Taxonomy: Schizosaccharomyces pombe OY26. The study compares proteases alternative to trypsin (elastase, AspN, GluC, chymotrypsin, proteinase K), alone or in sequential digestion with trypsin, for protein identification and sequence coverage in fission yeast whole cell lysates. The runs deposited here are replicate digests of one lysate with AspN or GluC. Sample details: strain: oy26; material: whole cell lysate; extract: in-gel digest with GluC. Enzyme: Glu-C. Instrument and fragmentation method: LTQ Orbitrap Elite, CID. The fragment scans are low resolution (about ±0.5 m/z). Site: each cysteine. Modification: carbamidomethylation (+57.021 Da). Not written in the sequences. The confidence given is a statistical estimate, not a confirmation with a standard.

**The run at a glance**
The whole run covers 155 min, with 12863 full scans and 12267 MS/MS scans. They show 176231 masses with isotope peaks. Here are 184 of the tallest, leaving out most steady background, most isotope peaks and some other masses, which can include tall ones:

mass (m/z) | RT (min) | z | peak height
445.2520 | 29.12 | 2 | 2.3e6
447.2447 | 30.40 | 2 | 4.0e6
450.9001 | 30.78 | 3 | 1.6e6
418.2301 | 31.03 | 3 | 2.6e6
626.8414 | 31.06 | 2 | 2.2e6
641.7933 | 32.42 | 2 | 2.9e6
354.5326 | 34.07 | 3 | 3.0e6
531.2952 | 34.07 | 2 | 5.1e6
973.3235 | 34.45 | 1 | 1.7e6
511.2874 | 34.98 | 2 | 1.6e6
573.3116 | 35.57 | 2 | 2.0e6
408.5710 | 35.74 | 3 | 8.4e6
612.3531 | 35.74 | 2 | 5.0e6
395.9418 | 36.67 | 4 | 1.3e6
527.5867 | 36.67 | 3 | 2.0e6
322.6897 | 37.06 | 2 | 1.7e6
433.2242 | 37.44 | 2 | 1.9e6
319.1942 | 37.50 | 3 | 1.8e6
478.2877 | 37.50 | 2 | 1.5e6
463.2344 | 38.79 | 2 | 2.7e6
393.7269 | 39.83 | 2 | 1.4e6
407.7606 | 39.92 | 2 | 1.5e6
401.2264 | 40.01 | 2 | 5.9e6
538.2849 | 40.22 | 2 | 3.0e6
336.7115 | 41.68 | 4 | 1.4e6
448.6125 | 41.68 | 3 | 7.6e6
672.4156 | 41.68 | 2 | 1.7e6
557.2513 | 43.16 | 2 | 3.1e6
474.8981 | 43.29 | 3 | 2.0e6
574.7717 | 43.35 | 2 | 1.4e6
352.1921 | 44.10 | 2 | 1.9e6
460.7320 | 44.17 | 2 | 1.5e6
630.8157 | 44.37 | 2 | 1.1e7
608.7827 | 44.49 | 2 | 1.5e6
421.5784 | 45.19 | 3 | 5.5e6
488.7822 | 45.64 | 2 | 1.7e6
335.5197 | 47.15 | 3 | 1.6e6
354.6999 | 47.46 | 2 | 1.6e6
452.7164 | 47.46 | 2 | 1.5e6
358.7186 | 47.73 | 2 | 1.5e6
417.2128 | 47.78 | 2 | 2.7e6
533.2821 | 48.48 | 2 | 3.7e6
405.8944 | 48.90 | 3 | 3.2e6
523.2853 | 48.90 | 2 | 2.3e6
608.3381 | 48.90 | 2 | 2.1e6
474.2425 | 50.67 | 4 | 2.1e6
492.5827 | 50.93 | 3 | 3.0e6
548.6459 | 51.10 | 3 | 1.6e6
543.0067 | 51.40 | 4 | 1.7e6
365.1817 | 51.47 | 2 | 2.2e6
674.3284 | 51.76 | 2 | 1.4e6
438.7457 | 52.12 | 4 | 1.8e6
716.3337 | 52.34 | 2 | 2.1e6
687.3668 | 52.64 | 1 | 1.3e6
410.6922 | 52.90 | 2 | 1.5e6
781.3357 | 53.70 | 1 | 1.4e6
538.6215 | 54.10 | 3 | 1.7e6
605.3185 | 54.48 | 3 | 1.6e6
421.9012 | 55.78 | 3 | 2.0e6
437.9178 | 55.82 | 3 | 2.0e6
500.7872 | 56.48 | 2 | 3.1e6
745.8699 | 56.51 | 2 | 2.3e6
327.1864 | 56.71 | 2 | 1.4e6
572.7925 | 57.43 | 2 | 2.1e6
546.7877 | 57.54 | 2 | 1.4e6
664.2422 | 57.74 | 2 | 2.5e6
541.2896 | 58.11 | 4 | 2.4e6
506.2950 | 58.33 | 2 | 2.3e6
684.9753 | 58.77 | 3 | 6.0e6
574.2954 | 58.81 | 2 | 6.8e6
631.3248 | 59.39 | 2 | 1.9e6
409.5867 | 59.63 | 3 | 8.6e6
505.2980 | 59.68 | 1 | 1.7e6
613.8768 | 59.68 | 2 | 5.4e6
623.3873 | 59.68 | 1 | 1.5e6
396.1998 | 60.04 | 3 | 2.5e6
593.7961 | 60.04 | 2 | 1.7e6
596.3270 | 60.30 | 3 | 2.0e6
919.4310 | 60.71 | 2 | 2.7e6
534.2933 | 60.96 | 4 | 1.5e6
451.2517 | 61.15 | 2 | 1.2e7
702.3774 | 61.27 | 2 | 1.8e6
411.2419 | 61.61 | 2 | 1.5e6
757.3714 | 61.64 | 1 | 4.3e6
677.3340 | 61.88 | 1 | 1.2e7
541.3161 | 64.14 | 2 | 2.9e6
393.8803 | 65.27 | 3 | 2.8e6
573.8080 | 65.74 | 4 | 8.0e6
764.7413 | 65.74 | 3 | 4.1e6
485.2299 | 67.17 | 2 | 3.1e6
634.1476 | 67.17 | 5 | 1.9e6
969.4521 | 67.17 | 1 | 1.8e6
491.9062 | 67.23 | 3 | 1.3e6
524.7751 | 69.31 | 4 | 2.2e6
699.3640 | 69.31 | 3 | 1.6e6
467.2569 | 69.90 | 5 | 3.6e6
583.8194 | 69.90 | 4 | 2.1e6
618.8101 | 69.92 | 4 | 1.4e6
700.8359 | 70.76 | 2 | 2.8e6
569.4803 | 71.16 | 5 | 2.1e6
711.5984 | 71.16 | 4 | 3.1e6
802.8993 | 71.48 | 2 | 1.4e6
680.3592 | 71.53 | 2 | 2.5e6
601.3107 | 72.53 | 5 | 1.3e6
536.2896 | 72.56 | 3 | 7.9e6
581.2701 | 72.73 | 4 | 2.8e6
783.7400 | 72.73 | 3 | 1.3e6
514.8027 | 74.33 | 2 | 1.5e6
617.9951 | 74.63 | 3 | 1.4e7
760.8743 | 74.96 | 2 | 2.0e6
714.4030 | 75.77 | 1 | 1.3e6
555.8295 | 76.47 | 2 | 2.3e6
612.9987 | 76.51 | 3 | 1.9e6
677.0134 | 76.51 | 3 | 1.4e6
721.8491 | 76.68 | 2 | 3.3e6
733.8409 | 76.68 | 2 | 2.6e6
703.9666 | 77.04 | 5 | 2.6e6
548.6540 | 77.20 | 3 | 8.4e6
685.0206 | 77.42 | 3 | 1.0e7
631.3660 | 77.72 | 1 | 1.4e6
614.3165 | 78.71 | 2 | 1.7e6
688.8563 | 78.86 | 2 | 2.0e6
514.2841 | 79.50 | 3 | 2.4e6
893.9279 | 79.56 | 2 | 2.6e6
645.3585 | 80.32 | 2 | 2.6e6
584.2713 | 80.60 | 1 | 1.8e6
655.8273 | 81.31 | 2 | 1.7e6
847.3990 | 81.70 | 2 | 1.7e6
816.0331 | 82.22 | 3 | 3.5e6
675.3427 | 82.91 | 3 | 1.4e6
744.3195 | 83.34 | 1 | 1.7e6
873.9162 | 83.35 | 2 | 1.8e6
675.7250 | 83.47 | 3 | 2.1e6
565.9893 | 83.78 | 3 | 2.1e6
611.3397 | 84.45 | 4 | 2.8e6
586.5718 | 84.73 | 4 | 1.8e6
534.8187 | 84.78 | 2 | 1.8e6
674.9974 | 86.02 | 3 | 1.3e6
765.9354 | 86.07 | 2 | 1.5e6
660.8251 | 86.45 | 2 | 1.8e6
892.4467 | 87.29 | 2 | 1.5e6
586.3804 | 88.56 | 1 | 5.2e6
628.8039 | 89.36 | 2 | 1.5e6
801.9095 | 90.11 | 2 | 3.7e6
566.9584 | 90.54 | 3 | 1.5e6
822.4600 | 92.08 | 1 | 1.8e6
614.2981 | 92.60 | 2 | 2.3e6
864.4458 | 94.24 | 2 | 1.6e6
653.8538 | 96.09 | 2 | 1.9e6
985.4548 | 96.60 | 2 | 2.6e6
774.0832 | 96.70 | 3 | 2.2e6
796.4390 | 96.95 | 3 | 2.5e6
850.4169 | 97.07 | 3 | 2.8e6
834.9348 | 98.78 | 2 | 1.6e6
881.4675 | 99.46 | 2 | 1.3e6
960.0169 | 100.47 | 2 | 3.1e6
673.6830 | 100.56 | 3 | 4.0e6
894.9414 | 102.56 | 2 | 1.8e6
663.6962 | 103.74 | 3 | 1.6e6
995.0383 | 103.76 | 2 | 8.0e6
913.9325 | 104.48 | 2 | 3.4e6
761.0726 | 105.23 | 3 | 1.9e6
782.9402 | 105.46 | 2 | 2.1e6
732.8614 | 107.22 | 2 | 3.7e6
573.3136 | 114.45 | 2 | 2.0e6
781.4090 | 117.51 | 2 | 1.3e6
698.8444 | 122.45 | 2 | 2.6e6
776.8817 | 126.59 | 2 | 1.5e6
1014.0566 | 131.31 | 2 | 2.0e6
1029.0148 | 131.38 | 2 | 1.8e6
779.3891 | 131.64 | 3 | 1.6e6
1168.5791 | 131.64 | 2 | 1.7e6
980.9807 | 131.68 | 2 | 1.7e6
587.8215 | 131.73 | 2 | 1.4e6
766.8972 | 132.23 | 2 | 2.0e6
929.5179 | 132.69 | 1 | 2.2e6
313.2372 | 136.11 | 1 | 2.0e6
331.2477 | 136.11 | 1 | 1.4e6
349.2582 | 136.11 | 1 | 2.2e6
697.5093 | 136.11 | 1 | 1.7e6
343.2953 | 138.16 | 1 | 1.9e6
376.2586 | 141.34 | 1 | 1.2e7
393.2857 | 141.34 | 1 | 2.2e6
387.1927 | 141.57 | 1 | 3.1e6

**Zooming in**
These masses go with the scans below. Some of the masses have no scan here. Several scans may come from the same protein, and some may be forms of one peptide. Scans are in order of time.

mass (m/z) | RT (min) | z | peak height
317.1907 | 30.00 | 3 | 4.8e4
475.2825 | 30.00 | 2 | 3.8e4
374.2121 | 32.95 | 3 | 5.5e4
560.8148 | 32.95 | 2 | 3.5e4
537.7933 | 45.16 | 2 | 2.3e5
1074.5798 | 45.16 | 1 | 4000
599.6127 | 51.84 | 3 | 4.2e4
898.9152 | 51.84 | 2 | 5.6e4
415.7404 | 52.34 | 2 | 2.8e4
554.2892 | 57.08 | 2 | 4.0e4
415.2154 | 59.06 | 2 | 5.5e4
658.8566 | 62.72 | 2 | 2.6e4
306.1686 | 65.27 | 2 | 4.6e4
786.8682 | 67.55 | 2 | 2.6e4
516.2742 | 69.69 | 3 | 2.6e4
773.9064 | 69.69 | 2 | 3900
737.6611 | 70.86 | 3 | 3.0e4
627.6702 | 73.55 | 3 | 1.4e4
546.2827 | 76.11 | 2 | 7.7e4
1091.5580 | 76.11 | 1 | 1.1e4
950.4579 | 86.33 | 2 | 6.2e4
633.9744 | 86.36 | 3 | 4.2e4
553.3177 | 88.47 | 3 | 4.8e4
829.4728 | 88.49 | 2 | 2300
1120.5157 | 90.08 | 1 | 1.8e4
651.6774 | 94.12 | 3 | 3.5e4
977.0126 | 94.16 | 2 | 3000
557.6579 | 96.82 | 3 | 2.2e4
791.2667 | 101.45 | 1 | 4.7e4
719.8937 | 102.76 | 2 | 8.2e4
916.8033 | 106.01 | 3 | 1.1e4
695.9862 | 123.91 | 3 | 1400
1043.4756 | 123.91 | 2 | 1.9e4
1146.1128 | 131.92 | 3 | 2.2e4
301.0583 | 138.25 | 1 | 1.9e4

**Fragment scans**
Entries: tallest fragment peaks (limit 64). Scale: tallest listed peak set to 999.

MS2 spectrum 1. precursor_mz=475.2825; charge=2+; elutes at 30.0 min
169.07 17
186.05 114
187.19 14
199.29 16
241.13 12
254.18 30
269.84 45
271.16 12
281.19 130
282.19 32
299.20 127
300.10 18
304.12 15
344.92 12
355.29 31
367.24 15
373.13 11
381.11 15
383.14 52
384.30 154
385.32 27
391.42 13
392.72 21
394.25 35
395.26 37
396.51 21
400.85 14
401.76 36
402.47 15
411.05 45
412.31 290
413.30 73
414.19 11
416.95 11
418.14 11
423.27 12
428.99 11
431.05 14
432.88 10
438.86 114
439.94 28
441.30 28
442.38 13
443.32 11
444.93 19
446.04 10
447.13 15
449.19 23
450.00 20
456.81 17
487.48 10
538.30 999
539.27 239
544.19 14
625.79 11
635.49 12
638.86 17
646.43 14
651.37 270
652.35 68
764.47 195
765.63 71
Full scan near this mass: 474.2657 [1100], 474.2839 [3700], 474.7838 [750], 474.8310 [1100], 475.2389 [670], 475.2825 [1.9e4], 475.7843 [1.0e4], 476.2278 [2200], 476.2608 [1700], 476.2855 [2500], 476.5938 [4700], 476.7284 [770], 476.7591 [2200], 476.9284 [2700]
Top hit: GKIIPHRE - near certain
From: SDO1-like protein C21C3.19 (SPBC21C3.19, Q9P7K6)
Explained peaks: [(186.05, "b2"), (269.84, "y4^2+"), (281.19, "b3-H2O"), (299.20, "b3"), (384.30, "a4"), (394.25, "b4-H2O"), (395.26, "b4-NH3"), (401.76, "b7^2+"), (412.31, "b4"), (413.30, "b4 M+1"), (441.30, "y3"), (538.30, "y4"), (539.27, "y4 M+1"), (651.37, "y5"), (652.35, "y5 M+1"), (764.47, "y6"), (765.63, "y6 M+1")]

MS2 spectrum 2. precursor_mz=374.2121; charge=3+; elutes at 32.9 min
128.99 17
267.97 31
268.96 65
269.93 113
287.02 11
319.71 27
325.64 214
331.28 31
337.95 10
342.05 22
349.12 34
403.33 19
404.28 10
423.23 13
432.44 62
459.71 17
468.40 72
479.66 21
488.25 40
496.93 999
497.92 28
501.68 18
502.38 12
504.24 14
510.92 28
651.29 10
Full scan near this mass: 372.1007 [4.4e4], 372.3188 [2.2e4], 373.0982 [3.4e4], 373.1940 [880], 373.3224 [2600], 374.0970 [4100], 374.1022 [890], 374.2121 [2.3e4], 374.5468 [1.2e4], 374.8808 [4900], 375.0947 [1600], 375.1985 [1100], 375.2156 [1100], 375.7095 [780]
Top hit: KGQRFTVRE - near certain
From: Elongation factor Tu, mitochondrial (tuf1, Q9Y700)
Explained peaks: [(269.93, "y6^3+"), (468.40, "y7^2+"), (496.93, "y8^2+"), (504.24, "y4"), (651.29, "y5")]

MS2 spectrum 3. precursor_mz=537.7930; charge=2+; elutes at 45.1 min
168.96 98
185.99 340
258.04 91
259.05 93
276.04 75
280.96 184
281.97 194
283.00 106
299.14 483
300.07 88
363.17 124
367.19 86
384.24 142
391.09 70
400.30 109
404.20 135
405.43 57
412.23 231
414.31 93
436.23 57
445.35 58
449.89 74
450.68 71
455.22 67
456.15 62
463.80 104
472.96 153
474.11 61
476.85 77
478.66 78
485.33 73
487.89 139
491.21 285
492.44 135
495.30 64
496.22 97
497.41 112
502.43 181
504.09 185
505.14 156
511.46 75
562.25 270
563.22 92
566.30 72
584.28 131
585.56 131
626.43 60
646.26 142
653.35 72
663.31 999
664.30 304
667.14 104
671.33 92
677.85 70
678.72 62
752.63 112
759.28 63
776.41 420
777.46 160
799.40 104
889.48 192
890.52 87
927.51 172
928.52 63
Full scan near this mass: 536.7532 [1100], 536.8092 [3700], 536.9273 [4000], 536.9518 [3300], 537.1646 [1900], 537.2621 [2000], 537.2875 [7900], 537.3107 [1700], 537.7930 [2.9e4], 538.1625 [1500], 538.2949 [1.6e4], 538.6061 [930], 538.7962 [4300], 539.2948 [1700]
Top hit: GQLITASKQE - near certain
From: SDO1-like protein C21C3.19 (SPBC21C3.19, Q9P7K6)
Explained peaks: [(168.96, "b2-NH3"), (185.99, "b2"), (258.04, "y2-H2O"), (259.05, "y2-NH3"), (276.04, "y2"), (299.14, "b3"), (384.24, "a4"), (404.20, "y3"), (412.23, "b4"), (436.23, "y8-H2O^2+"), (445.35, "y8^2+"), (485.33, "a5"), (491.21, "y4"), (495.30, "b5-H2O"), (496.22, "b5-NH3"), (562.25, "y5"), (563.22, "y5 M+1"), (566.30, "b6-H2O"), (584.28, "b6"), (646.26, "y6-NH3"), (653.35, "b7-H2O"), (663.31, "y6"), (664.30, "y6 M+1"), (671.33, "b7"), (759.28, "y7-NH3"), (776.41, "y7"), (777.46, "y7 M+1"), (799.40, "b8"), (889.48, "y8"), (890.52, "y8 M+1"), (927.51, "b9"), (928.52, "b9 M+1")]

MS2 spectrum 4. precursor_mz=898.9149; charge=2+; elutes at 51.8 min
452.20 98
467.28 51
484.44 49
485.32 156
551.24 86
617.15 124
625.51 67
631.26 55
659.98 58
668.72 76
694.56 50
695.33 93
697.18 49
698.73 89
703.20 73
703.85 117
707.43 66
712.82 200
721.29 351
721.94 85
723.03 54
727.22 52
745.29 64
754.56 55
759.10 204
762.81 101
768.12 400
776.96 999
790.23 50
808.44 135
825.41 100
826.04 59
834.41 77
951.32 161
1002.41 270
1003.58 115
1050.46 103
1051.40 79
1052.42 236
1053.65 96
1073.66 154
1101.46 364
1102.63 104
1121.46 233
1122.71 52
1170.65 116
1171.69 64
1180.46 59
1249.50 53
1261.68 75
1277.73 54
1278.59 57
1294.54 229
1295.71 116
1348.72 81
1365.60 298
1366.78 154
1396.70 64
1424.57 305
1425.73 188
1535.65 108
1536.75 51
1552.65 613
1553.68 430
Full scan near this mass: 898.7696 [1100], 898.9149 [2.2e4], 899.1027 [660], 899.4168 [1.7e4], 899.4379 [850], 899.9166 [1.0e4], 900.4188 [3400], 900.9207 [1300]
Top hit: [Acetyl]-SSSKANQTRVCYQPE - near certain
From: SDO1-like protein C21C3.19 (SPBC21C3.19, Q9P7K6)
Explained peaks: [(467.28, "y7-H2O^2+"), (551.24, "b10^2+"), (617.15, "b6"), (631.26, "b11^2+"), (712.82, "b12^2+"), (727.22, "b7-H2O"), (745.29, "b7"), (776.96, "b13^2+"), (825.41, "b14^2+ or y14-H2O^2+"), (834.41, "y14^2+"), (951.32, "y7"), (1002.41, "b9"), (1003.58, "b9 M+1"), (1052.42, "y8"), (1101.46, "b10"), (1102.63, "b10 M+1"), (1180.46, "y9"), (1261.68, "b11"), (1294.54, "y10"), (1295.71, "y10 M+1"), (1365.60, "y11"), (1366.78, "y11 M+1"), (1424.57, "b12"), (1425.73, "b12 M+1"), (1535.65, "b13-NH3"), (1536.75, "b13-NH3 M+1"), (1552.65, "b13"), (1553.68, "b13 M+1")]

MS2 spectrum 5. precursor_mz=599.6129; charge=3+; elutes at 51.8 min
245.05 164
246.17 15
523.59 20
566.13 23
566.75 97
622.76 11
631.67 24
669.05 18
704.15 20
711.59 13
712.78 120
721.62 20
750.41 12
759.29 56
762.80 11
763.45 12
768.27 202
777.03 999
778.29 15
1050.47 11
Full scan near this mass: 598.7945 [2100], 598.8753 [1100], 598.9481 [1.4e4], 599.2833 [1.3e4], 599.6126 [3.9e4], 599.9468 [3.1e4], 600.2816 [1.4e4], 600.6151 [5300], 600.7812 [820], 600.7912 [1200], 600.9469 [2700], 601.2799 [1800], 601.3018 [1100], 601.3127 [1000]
The same neutral mass as scan 4, in a different charge state and at about the same time. Shared peaks include scan 4's b11^2+, b12^2+ and b13^2+.
Top hit: [Acetyl]-SSSKANQTRVCYQPE - toss-up
From: SDO1-like protein C21C3.19 (SPBC21C3.19, Q9P7K6), if the peptide is right
Explained peaks: [(245.05, "y2"), (631.67, "b11^2+"), (712.78, "b12^2+"), (768.27, "b13-H2O^2+ or b13-NH3^2+"), (777.03, "b13^2+")]

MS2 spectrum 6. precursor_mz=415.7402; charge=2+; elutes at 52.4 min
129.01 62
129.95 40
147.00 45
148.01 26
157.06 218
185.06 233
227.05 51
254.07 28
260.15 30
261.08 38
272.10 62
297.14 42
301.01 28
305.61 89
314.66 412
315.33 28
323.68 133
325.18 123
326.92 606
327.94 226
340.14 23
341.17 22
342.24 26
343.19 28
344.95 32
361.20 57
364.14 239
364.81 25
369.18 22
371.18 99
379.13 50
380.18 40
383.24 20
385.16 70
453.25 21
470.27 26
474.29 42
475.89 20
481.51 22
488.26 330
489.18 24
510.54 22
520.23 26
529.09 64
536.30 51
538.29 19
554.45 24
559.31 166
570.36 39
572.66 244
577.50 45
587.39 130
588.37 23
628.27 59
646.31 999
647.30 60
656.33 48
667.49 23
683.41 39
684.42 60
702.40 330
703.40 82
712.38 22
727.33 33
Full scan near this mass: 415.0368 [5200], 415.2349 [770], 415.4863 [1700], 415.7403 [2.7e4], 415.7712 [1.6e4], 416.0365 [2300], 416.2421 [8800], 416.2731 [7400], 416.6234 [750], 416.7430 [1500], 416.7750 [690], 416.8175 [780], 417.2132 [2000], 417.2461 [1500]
Top hit: ALSAARLE - near certain
From: Coatomer subunit beta (sec26, Q9UUF7)
Explained peaks: [(148.01, "y1"), (157.06, "a2"), (185.06, "b2"), (254.07, "b3-H2O"), (261.08, "y2"), (272.10, "b3"), (314.66, "y6-H2O^2+"), (323.68, "y6^2+"), (325.18, "b4-H2O"), (343.19, "b4"), (371.18, "y7-H2O^2+"), (470.27, "y4-H2O"), (488.26, "y4"), (489.18, "y4 M+1"), (559.31, "y5"), (570.36, "b6"), (628.27, "y6-H2O"), (646.31, "y6"), (647.30, "y6 M+1"), (683.41, "b7")]

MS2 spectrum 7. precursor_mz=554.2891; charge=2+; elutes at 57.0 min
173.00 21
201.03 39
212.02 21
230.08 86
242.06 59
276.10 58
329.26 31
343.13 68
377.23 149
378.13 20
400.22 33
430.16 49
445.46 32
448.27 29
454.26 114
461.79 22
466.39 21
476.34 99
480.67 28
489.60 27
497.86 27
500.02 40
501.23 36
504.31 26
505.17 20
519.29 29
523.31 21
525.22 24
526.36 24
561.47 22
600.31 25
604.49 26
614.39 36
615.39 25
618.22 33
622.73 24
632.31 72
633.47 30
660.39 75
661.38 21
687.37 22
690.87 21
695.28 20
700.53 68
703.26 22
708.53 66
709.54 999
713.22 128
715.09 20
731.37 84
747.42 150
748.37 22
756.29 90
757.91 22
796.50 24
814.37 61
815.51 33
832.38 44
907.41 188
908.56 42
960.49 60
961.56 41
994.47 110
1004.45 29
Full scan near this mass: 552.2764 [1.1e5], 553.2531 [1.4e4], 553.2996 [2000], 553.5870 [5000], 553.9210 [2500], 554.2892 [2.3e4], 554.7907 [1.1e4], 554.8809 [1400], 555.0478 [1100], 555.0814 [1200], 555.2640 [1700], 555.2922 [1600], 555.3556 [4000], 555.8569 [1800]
Top hit: ISCSLAVTKE - near certain
From: T-complex protein 1 subunit epsilon (cct5, Q9UTM4)
Explained peaks: [(201.03, "b2"), (276.10, "y2"), (343.13, "b3-H2O"), (377.23, "y3"), (378.13, "y3 M+1"), (430.16, "b4-H2O"), (448.27, "b4"), (454.26, "y8^2+"), (476.34, "y4"), (614.39, "b6-H2O"), (632.31, "b6"), (633.47, "b6 M+1"), (660.39, "y6"), (661.38, "y6 M+1"), (713.22, "b7-H2O"), (731.37, "b7"), (747.42, "y7"), (748.37, "y7 M+1"), (814.37, "b8-H2O"), (815.51, "b8-H2O M+1"), (832.38, "b8"), (907.41, "y8"), (908.56, "y8 M+1"), (960.49, "b9"), (961.56, "b9 M+1"), (994.47, "y9")]

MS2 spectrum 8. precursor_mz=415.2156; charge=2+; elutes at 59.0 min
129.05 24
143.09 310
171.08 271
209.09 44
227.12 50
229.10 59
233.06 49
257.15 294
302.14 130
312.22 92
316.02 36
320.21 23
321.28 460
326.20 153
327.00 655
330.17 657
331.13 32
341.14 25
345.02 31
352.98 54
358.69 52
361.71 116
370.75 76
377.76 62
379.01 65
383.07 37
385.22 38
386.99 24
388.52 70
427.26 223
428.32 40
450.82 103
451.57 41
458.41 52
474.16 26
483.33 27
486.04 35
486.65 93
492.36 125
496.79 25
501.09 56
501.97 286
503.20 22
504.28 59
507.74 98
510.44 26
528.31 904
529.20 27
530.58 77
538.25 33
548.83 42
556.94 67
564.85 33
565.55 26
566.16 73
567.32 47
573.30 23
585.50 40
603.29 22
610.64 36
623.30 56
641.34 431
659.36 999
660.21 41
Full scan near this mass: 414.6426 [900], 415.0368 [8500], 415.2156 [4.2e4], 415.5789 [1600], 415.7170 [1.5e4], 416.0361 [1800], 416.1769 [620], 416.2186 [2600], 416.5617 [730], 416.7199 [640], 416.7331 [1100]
Top hit: none found

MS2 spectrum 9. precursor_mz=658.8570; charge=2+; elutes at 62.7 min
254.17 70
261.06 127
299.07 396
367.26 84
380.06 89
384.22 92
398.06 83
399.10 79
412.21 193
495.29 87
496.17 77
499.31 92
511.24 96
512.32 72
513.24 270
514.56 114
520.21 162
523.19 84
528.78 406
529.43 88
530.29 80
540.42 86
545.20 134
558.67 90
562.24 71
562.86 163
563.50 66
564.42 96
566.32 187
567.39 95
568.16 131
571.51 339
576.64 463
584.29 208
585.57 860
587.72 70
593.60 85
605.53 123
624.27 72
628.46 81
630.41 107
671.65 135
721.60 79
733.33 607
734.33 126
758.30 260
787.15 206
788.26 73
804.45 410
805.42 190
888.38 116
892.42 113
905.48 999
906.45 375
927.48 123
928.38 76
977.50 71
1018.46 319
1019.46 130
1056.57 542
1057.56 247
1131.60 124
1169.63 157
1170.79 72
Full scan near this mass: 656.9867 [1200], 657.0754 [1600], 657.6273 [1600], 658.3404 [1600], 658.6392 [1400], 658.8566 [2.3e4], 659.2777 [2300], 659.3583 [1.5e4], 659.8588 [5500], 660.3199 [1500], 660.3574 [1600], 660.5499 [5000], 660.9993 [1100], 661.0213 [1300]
Against scan 3, this peptide measures about 242.13 Da heavier. Shared peaks include scan 3's b3, b4, b6 and b9. Moved by the same mass: that scan's y4 to 733.33 (y6 here), y5 to 804.45 (y7 here), y6 to 905.48 (y8 here), y7 to 1018.46 (y9 here), y8 to 1131.60 (y10 here).
Top hit: GQLITASKQELE - near certain
From: SDO1-like protein C21C3.19 (SPBC21C3.19, Q9P7K6)
Explained peaks: [(261.06, "y2"), (299.07, "b3"), (367.26, "y6^2+"), (384.22, "a4"), (412.21, "b4"), (495.29, "b5-H2O"), (513.24, "b5"), (528.78, "b10^2+"), (566.32, "b6-H2O or y10^2+"), (584.29, "b6"), (585.57, "b11^2+"), (630.41, "y11^2+"), (733.33, "y6"), (734.33, "y6 M+1"), (804.45, "y7"), (805.42, "y7 M+1"), (888.38, "y8-NH3"), (905.48, "y8"), (906.45, "y8 M+1"), (927.48, "b9"), (928.38, "b9 M+1"), (1018.46, "y9"), (1019.46, "y9 M+1"), (1056.57, "b10"), (1057.56, "b10 M+1"), (1131.60, "y10"), (1169.63, "b11"), (1170.79, "b11 M+1")]

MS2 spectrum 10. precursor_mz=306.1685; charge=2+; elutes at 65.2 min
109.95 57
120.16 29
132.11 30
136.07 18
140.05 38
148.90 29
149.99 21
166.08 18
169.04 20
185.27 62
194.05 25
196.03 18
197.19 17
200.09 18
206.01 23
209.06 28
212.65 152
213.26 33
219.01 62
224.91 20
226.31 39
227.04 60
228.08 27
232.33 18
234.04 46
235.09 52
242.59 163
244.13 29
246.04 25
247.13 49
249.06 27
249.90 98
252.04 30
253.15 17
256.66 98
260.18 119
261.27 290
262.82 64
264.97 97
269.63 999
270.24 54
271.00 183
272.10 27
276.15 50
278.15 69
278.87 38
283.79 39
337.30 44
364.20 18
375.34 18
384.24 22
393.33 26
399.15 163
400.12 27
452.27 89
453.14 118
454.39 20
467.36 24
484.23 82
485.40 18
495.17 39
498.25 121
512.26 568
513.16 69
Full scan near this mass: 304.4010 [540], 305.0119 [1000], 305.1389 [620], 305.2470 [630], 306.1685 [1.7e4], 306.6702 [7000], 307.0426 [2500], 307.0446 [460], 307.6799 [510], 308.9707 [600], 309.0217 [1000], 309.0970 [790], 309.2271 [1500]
Top hit: unidentified

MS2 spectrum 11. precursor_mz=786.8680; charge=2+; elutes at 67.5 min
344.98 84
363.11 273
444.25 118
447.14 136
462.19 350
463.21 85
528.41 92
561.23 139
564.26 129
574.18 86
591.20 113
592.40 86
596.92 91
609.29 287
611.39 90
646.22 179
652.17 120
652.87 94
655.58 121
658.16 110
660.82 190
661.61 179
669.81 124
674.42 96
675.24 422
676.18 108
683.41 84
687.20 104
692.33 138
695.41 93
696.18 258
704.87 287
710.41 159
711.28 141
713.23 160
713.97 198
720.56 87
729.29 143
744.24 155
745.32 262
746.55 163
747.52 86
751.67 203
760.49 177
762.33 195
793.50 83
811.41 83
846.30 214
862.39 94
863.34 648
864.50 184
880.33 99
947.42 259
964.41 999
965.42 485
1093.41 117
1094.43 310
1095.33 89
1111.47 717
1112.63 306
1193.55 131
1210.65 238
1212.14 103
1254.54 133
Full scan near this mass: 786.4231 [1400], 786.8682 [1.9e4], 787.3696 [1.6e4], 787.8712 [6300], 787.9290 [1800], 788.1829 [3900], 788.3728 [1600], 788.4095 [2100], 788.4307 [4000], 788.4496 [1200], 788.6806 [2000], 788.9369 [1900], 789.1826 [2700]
Top hit: SFQVFTTSNNKGNE - near certain
From: SDO1-like protein C21C3.19 (SPBC21C3.19, Q9P7K6)
Explained peaks: [(363.11, "b3"), (444.25, "b4-H2O"), (447.14, "y4"), (462.19, "b4"), (463.21, "b4 M+1"), (561.23, "y5"), (591.20, "b5-H2O"), (609.29, "b5"), (669.81, "y12^2+"), (675.24, "y6"), (676.18, "y6 M+1"), (692.33, "b6-H2O"), (710.41, "b6"), (745.32, "y7-NH3"), (762.33, "y7"), (811.41, "b7"), (846.30, "y8-NH3"), (863.34, "y8"), (864.50, "y8 M+1"), (880.33, "b8-H2O"), (947.42, "y9-NH3"), (964.41, "y9"), (965.42, "y9 M+1"), (1094.43, "y10-NH3"), (1095.33, "y10-NH3 M+1"), (1111.47, "y10"), (1112.63, "y10 M+1"), (1193.55, "y11-NH3"), (1210.65, "y11"), (1254.54, "b11")]

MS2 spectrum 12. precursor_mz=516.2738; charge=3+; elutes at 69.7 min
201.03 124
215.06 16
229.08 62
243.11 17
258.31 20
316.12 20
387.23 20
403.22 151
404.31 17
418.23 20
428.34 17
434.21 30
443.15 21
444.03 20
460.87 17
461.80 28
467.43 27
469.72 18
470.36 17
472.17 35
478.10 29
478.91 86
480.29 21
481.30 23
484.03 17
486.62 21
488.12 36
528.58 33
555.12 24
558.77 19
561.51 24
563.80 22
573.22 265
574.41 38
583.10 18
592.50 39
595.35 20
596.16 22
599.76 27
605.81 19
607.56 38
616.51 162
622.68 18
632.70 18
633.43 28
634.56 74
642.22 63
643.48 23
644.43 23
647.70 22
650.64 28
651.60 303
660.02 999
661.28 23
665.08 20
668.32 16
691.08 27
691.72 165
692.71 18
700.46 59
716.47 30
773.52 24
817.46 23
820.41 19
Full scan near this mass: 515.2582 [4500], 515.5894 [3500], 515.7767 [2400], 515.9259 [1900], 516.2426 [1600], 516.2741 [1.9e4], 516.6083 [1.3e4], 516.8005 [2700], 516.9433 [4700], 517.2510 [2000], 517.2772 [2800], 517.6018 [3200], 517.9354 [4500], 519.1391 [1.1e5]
Top hit: DLSSDKLGSAGIVRE - near certain
From: T-complex protein 1 subunit epsilon (cct5, Q9UTM4)
Explained peaks: [(201.03, "a2"), (229.08, "b2"), (316.12, "b3"), (403.22, "y3 or b4"), (478.91, "b10-H2O^2+"), (573.22, "y5"), (574.41, "y5 M+1"), (616.51, "y12^2+"), (644.43, "y6"), (660.02, "y13^2+"), (691.72, "b14-H2O^2+ or b14-NH3^2+"), (700.46, "b14^2+"), (716.47, "y14^2+")]

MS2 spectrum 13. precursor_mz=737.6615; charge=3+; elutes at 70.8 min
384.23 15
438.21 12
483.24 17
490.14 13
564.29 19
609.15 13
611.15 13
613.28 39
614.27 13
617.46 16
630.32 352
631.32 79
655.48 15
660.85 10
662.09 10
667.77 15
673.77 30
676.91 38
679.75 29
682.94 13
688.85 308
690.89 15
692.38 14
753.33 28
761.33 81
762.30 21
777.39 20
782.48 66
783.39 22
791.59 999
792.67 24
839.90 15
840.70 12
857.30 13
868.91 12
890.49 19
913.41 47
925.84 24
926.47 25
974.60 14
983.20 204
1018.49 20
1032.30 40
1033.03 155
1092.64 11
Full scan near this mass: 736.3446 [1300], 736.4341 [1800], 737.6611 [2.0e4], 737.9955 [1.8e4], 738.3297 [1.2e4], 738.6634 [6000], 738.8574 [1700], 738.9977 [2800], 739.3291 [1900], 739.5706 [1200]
Top hit: LTHPDPNDSDKMVMPGDNVE - near certain
From: Elongation factor Tu, mitochondrial (tuf1, Q9Y700)
Explained peaks: [(613.28, "y6-NH3"), (614.27, "y6-NH3 M+1"), (630.32, "y6"), (631.32, "y6 M+1"), (688.85, "b19^3+"), (761.33, "y7"), (762.30, "y7 M+1"), (782.48, "b14-H2O^2+"), (791.59, "b14^2+"), (925.84, "b17^2+"), (983.20, "b18^2+")]

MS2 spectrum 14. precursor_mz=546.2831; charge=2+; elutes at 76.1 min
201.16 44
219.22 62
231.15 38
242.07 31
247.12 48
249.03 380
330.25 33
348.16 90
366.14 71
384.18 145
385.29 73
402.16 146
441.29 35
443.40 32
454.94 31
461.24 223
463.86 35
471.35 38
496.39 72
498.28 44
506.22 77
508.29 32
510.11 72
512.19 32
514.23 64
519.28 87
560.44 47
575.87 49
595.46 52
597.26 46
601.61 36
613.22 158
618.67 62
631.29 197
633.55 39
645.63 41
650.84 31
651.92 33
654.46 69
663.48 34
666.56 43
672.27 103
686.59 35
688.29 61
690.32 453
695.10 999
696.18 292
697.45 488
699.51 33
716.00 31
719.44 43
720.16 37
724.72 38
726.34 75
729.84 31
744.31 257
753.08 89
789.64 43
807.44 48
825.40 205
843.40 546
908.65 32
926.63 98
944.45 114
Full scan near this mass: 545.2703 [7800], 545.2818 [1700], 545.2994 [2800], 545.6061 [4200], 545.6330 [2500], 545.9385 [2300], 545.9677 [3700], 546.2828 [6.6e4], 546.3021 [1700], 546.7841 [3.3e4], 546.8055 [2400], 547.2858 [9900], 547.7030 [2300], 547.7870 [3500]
Top hit: GGSTVGTALVTE - near certain
From: Elongation factor Tu, mitochondrial (tuf1, Q9Y700)
Explained peaks: [(249.03, "y2"), (348.16, "y3"), (384.18, "b5-H2O"), (402.16, "b5"), (461.24, "y4"), (514.23, "y5-H2O"), (613.22, "b8-H2O"), (631.29, "b8"), (672.27, "y7-H2O"), (690.32, "y7"), (726.34, "b9-H2O"), (744.31, "b9"), (825.40, "b10-H2O"), (843.40, "b10"), (944.45, "b11")]

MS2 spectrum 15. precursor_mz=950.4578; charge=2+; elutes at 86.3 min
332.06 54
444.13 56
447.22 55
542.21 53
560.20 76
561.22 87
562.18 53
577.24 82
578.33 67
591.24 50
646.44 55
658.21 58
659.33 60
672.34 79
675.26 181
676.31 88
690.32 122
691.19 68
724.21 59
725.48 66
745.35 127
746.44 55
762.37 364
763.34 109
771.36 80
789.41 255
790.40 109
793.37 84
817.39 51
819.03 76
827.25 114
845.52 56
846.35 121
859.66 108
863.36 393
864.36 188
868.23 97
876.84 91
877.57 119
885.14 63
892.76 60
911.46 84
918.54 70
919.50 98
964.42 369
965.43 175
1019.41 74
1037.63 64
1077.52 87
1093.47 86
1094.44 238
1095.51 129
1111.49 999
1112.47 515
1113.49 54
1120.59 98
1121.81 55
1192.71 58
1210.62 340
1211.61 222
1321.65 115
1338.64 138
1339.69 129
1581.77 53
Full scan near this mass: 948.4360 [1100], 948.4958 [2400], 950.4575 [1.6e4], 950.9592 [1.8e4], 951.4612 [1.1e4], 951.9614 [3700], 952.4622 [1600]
Relative to scan 11, this peptide measures about 327.18 Da heavier. Recurring here: scan 11's y4, y5, y6, y7, y8, y9, y10 and y11. Moved by the same mass: that scan's b3 to 690.32 (b6 here), b4 to 789.41 (b7 here), b6 to 1037.63 (b9 here), b11 to 1581.77 (b14 here).
Top hit: IVDSFQVFTTSNNKGNE - near certain
From: SDO1-like protein C21C3.19 (SPBC21C3.19, Q9P7K6)
Explained peaks: [(447.22, "y4"), (561.22, "y5"), (658.21, "y6-NH3"), (672.34, "b6-H2O"), (675.26, "y6"), (676.31, "y6 M+1"), (690.32, "b6"), (691.19, "b6 M+1"), (745.35, "y7-NH3"), (746.44, "y7-NH3 M+1"), (762.37, "y7"), (763.34, "y7 M+1"), (771.36, "b7-H2O"), (789.41, "b7"), (790.40, "b7 M+1"), (846.35, "y8-NH3"), (863.36, "y8"), (864.36, "y8 M+1"), (876.84, "b16^2+"), (918.54, "b8-H2O"), (919.50, "b8-NH3"), (964.42, "y9"), (965.43, "y9 M+1"), (1019.41, "b9-H2O"), (1037.63, "b9"), (1093.47, "y10-H2O"), (1094.44, "y10-NH3"), (1095.51, "y10-NH3 M+1"), (1111.49, "y10"), (1112.47, "y10 M+1"), (1120.59, "b10-H2O"), (1210.62, "y11"), (1211.61, "y11 M+1"), (1321.65, "b12-H2O"), (1338.64, "y12"), (1339.69, "b12"), (1581.77, "b14")]

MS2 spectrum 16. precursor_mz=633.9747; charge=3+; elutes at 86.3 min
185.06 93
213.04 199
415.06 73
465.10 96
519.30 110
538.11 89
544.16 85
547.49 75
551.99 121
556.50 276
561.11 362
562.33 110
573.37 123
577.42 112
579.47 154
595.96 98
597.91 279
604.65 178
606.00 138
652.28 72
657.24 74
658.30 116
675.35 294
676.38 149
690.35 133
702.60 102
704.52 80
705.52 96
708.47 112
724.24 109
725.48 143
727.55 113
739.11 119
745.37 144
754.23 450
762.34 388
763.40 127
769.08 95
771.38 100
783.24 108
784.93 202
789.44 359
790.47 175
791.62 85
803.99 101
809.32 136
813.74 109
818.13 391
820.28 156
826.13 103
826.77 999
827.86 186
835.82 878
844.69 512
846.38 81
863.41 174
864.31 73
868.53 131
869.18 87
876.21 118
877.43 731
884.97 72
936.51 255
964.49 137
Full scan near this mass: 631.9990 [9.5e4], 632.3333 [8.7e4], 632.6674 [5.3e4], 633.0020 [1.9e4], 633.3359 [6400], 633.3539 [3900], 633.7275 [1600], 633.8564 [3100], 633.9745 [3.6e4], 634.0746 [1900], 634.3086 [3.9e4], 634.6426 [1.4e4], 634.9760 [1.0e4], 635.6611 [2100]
Same neutral mass as scan 15, in a different charge state and at about the same time. Shared peaks include that scan's b6, b7, y6, y7, y8 and y9.
Top hit: IVDSFQVFTTSNNKGNE - near certain
From: SDO1-like protein C21C3.19 (SPBC21C3.19, Q9P7K6)
Explained peaks: [(415.06, "b4"), (519.30, "b9^2+"), (547.49, "y10-H2O^2+"), (556.50, "y10^2+"), (561.11, "y5 or b10-H2O^2+"), (606.00, "y11^2+"), (657.24, "y6-H2O"), (658.30, "y6-NH3"), (675.35, "y6"), (676.38, "y6 M+1"), (690.35, "b6"), (727.55, "b13^2+"), (745.37, "y7-NH3"), (762.34, "y7"), (763.40, "y7 M+1"), (771.38, "b7-H2O"), (789.44, "b7"), (790.47, "b7 M+1"), (820.28, "b15^2+"), (844.69, "y15^2+"), (846.38, "y8-NH3"), (863.41, "y8"), (864.31, "y8 M+1"), (884.97, "y16-H2O^2+"), (936.51, "b8"), (964.49, "y9")]

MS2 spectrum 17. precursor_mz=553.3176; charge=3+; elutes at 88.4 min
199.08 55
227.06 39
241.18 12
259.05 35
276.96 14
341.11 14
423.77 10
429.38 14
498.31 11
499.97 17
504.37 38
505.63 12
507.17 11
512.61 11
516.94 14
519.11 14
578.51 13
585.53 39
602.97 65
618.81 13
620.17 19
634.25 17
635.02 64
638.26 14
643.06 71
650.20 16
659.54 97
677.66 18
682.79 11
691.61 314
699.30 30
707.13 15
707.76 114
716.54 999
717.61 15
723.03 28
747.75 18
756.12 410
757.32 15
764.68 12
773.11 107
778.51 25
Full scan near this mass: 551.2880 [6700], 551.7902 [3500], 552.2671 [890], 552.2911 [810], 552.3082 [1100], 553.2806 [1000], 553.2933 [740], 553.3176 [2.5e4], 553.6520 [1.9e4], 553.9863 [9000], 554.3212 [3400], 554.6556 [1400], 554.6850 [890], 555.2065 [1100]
Top hit: LLNIRQFQRVIEE - near certain
From: Coatomer subunit beta (sec26, Q9UUF7)
Explained peaks: [(199.08, "a2"), (227.06, "b2"), (259.05, "y2-H2O"), (504.37, "b12^3+"), (585.53, "b9^2+"), (602.97, "y9^2+"), (635.02, "b10^2+"), (659.54, "y10^2+"), (691.61, "b11^2+"), (707.76, "y11-H2O^2+ or y11-NH3^2+"), (716.54, "y11^2+"), (756.12, "b12^2+"), (773.11, "y12^2+")]

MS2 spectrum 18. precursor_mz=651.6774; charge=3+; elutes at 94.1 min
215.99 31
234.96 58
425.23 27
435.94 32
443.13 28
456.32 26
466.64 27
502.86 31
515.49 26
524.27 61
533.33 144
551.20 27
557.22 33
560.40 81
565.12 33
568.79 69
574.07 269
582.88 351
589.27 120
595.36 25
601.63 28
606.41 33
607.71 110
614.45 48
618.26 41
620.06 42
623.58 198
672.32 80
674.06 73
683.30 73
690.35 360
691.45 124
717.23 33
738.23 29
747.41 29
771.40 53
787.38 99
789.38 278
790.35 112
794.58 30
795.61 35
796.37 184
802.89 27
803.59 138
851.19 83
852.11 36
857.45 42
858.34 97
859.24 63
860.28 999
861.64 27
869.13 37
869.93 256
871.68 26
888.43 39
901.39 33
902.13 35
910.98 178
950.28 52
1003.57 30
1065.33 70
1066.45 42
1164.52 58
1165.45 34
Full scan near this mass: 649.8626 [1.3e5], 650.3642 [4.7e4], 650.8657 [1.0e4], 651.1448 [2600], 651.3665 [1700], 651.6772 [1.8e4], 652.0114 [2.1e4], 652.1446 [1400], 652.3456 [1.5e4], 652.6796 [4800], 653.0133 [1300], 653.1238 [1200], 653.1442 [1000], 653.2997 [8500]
Top hit: NTFGTSKDVDVVTKILTD - near certain
From: SDO1-like protein C21C3.19 (SPBC21C3.19, Q9P7K6)
Explained peaks: [(215.99, "b2"), (234.96, "y2"), (443.13, "y4-H2O"), (533.33, "b10^2+"), (582.88, "b11^2+"), (589.27, "y5"), (623.58, "b12-H2O^2+ or b12-NH3^2+"), (672.32, "y6-H2O"), (690.35, "y6"), (691.45, "y6 M+1"), (771.40, "y7-H2O"), (787.38, "y15-NH3^2+ or y15-H2O^2+"), (789.38, "y7"), (790.35, "y7 M+1"), (796.37, "y15^2+"), (803.59, "b15^2+"), (851.19, "b8 or b16-H2O^2+"), (860.28, "b16^2+"), (869.93, "y16^2+"), (888.43, "y8"), (910.98, "y17-H2O^2+ or b17^2+"), (950.28, "b9"), (1003.57, "y9"), (1065.33, "b10"), (1066.45, "b10 M+1"), (1164.52, "b11"), (1165.45, "b11 M+1")]

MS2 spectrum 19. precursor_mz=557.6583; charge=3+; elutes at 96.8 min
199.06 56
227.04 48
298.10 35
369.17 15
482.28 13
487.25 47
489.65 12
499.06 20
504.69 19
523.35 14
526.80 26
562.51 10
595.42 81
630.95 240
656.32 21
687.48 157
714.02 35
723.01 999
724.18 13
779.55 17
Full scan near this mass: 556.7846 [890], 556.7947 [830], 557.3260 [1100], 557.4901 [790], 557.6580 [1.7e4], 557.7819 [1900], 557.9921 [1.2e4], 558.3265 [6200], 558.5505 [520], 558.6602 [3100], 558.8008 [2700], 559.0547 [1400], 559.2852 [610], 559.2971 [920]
Top hit: LIAIATN[Deamidated]GRIVPRFE - very likely
From: T-complex protein 1 subunit epsilon (cct5, Q9UTM4)
Explained peaks: [(199.06, "a2"), (227.04, "b2"), (298.10, "b3"), (482.28, "b5"), (487.25, "y8^2+"), (595.42, "y10^2+"), (630.95, "y11^2+"), (687.48, "y12^2+"), (714.02, "y13-H2O^2+"), (723.01, "y13^2+")]

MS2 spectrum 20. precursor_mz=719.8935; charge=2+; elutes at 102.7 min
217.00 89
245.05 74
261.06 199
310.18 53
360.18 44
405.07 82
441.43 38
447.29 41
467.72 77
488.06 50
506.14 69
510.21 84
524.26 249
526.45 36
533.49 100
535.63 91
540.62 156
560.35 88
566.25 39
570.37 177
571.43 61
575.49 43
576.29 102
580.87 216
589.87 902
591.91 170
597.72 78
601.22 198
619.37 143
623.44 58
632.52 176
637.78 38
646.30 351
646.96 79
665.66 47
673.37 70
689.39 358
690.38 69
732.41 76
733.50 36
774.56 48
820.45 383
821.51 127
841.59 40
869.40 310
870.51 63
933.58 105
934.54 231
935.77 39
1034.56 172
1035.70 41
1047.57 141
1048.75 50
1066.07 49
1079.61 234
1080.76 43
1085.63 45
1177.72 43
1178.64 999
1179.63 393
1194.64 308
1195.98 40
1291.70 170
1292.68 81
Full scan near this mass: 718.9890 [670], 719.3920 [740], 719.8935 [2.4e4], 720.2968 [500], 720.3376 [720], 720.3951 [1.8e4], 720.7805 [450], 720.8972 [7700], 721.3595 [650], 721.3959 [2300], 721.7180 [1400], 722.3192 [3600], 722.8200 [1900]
Top hit: MICTLIHPIVIE - near certain
From: Elongation factor Tu, mitochondrial (tuf1, Q9Y700)
Explained peaks: [(217.00, "a2"), (245.05, "b2"), (261.06, "y2"), (360.18, "y3"), (405.07, "b3"), (488.06, "b4-H2O"), (506.14, "b4"), (570.37, "y5"), (571.43, "y5 M+1"), (589.87, "b10^2+"), (597.72, "y10^2+"), (601.22, "b5-H2O"), (619.37, "b5"), (646.30, "b11^2+"), (689.39, "y6-H2O"), (690.38, "y6-H2O M+1"), (732.41, "b6"), (733.50, "b6 M+1"), (820.45, "y7"), (821.51, "y7 M+1"), (869.40, "b7"), (870.51, "b7 M+1"), (933.58, "y8"), (1034.56, "y9"), (1035.70, "y9 M+1"), (1079.61, "b9"), (1080.76, "b9 M+1"), (1178.64, "b10"), (1179.63, "b10 M+1"), (1194.64, "y10"), (1291.70, "b11"), (1292.68, "b11 M+1")]

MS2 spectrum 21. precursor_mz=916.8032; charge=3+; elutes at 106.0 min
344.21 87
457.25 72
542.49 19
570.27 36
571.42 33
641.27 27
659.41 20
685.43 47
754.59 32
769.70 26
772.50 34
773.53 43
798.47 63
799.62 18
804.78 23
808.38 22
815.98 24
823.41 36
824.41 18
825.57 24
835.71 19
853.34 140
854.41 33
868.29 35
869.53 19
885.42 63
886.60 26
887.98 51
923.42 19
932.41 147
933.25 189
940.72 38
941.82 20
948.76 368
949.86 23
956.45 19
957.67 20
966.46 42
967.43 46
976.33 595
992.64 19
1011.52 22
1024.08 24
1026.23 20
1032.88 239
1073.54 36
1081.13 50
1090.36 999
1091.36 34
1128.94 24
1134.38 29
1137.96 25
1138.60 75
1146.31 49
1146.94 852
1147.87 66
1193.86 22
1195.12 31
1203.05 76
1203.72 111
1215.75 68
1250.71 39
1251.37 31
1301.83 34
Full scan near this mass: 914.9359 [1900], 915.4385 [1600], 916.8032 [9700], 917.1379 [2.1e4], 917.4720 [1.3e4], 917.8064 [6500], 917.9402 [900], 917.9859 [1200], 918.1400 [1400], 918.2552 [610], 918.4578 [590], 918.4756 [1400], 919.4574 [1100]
Top hit: DDLLIDISAPASTSRKVLPDGTYATE - near certain
From: Coatomer subunit beta (sec26, Q9UUF7)
Explained peaks: [(344.21, "b3"), (457.25, "b4"), (570.27, "b5"), (641.27, "y6"), (685.43, "b6"), (798.47, "b7"), (799.62, "b7 M+1"), (853.34, "y8"), (854.41, "y8 M+1"), (885.42, "b8"), (886.60, "b8 M+1"), (932.41, "y18^2+"), (948.76, "b18^2+"), (966.46, "y9"), (976.33, "y19^2+"), (1032.88, "y20^2+"), (1090.36, "y21^2+"), (1146.94, "y22^2+")]

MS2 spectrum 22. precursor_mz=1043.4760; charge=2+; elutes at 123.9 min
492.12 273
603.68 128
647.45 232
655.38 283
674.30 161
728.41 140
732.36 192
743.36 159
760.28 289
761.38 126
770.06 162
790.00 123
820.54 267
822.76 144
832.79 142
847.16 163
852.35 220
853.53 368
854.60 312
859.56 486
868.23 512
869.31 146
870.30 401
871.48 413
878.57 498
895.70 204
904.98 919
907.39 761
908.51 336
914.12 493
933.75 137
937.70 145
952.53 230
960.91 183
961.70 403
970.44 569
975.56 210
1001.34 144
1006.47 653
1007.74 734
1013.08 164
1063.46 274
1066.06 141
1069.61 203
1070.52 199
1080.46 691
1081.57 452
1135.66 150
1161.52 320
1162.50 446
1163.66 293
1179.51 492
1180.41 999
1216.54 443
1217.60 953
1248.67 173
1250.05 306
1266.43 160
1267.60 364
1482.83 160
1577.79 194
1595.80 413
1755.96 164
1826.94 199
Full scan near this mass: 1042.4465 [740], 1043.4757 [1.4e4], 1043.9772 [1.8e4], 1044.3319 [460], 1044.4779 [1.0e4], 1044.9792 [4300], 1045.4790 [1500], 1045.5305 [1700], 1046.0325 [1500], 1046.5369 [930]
Top hit: YGFDGDNTPIVSGSALCALE - very likely
From: Elongation factor Tu, mitochondrial (tuf1, Q9Y700)
Explained peaks: [(492.12, "y4"), (655.38, "b6"), (820.54, "y8"), (852.35, "b8-H2O"), (870.30, "b8"), (907.39, "y9"), (908.51, "y9 M+1"), (1006.47, "y10"), (1063.46, "b10-NH3"), (1080.46, "b10"), (1081.57, "b10 M+1"), (1161.52, "b11-H2O"), (1162.50, "b11-NH3"), (1163.66, "b11-NH3 M+1"), (1179.51, "b11"), (1216.54, "y12"), (1266.43, "b12"), (1577.79, "b16-NH3")]

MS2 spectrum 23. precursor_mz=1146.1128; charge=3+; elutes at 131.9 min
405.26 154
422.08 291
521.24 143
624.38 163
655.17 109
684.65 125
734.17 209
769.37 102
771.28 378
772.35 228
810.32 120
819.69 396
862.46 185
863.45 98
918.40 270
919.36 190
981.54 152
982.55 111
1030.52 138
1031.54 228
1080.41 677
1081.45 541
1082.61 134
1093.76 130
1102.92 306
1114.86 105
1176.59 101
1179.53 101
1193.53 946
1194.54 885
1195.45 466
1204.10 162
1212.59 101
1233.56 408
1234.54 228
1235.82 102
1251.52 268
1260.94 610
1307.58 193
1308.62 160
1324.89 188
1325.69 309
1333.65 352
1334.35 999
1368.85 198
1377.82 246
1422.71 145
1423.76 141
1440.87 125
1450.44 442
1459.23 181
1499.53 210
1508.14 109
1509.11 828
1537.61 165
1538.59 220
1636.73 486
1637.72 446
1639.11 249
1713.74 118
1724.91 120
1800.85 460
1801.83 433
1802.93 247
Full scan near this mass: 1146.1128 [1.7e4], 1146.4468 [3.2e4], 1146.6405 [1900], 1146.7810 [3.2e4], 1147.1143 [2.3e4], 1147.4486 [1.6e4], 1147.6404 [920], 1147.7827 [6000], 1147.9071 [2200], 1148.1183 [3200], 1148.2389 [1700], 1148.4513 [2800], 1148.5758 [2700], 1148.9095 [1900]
Top hit: none found

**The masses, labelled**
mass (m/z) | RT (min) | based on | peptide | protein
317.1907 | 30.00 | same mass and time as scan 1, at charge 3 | GKIIPHRE | SPBC21C3.19
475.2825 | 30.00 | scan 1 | GKIIPHRE | SPBC21C3.19
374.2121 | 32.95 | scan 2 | KGQRFTVRE | tuf1
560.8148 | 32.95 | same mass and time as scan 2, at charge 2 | KGQRFTVRE | tuf1
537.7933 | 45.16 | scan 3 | GQLITASKQE | SPBC21C3.19
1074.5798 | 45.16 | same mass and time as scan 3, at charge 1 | GQLITASKQE | SPBC21C3.19
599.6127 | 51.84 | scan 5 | [Acetyl]-SSSKANQTRVCYQPE (uncertain) | SPBC21C3.19, if the peptide is right
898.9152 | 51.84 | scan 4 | [Acetyl]-SSSKANQTRVCYQPE | SPBC21C3.19
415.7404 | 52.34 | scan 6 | ALSAARLE | sec26
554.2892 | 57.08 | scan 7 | ISCSLAVTKE | cct5
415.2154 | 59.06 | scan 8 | no label | -
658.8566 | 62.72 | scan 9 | GQLITASKQELE | SPBC21C3.19
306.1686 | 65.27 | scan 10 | no label | -
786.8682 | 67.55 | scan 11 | SFQVFTTSNNKGNE | SPBC21C3.19
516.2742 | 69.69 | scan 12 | DLSSDKLGSAGIVRE | cct5
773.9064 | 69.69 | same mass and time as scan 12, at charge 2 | DLSSDKLGSAGIVRE | cct5
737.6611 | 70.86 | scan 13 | LTHPDPNDSDKMVMPGDNVE | tuf1
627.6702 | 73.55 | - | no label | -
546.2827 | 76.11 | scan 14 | GGSTVGTALVTE | tuf1
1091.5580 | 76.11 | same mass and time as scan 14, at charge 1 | GGSTVGTALVTE | tuf1
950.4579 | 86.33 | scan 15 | IVDSFQVFTTSNNKGNE | SPBC21C3.19
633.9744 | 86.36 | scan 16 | IVDSFQVFTTSNNKGNE | SPBC21C3.19
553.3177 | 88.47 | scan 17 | LLNIRQFQRVIEE | sec26
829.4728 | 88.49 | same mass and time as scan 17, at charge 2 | LLNIRQFQRVIEE | sec26
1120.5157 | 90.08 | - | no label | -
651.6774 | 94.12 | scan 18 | NTFGTSKDVDVVTKILTD | SPBC21C3.19
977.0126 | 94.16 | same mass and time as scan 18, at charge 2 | NTFGTSKDVDVVTKILTD | SPBC21C3.19
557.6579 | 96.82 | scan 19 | LIAIATN[Deamidated]GRIVPRFE | cct5
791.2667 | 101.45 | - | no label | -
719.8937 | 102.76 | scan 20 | MICTLIHPIVIE | tuf1
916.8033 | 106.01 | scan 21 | DDLLIDISAPASTSRKVLPDGTYATE | sec26
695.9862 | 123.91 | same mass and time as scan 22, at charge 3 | YGFDGDNTPIVSGSALCALE | tuf1
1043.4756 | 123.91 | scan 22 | YGFDGDNTPIVSGSALCALE | tuf1
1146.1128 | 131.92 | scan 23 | no label | -
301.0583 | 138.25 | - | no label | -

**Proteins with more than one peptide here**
- Scans 1, 3, 4, 9, 11, 15, 16 and 18: 7 peptides of SDO1-like protein C21C3.19 (SPBC21C3.19, Q9P7K6). These scans cover residues 2-16 and 44-98 of its 106 residues. Scan 5 may belong here too.
- Scans 2, 13, 14, 20 and 22: 5 peptides of Elongation factor Tu, mitochondrial (tuf1, Q9Y700). These scans cover residues 201-220 and 384-436 of its 439 residues.
- Scans 6, 17 and 21: 3 peptides of Coatomer subunit beta (sec26, Q9UUF7). These scans cover residues 497-522, 529-536 and 674-686 of its 940 residues.
- Scans 7, 12 and 19: 3 peptides of T-complex protein 1 subunit epsilon (cct5, Q9UTM4). These scans cover residues 334-363 and 429-438 of its 546 residues.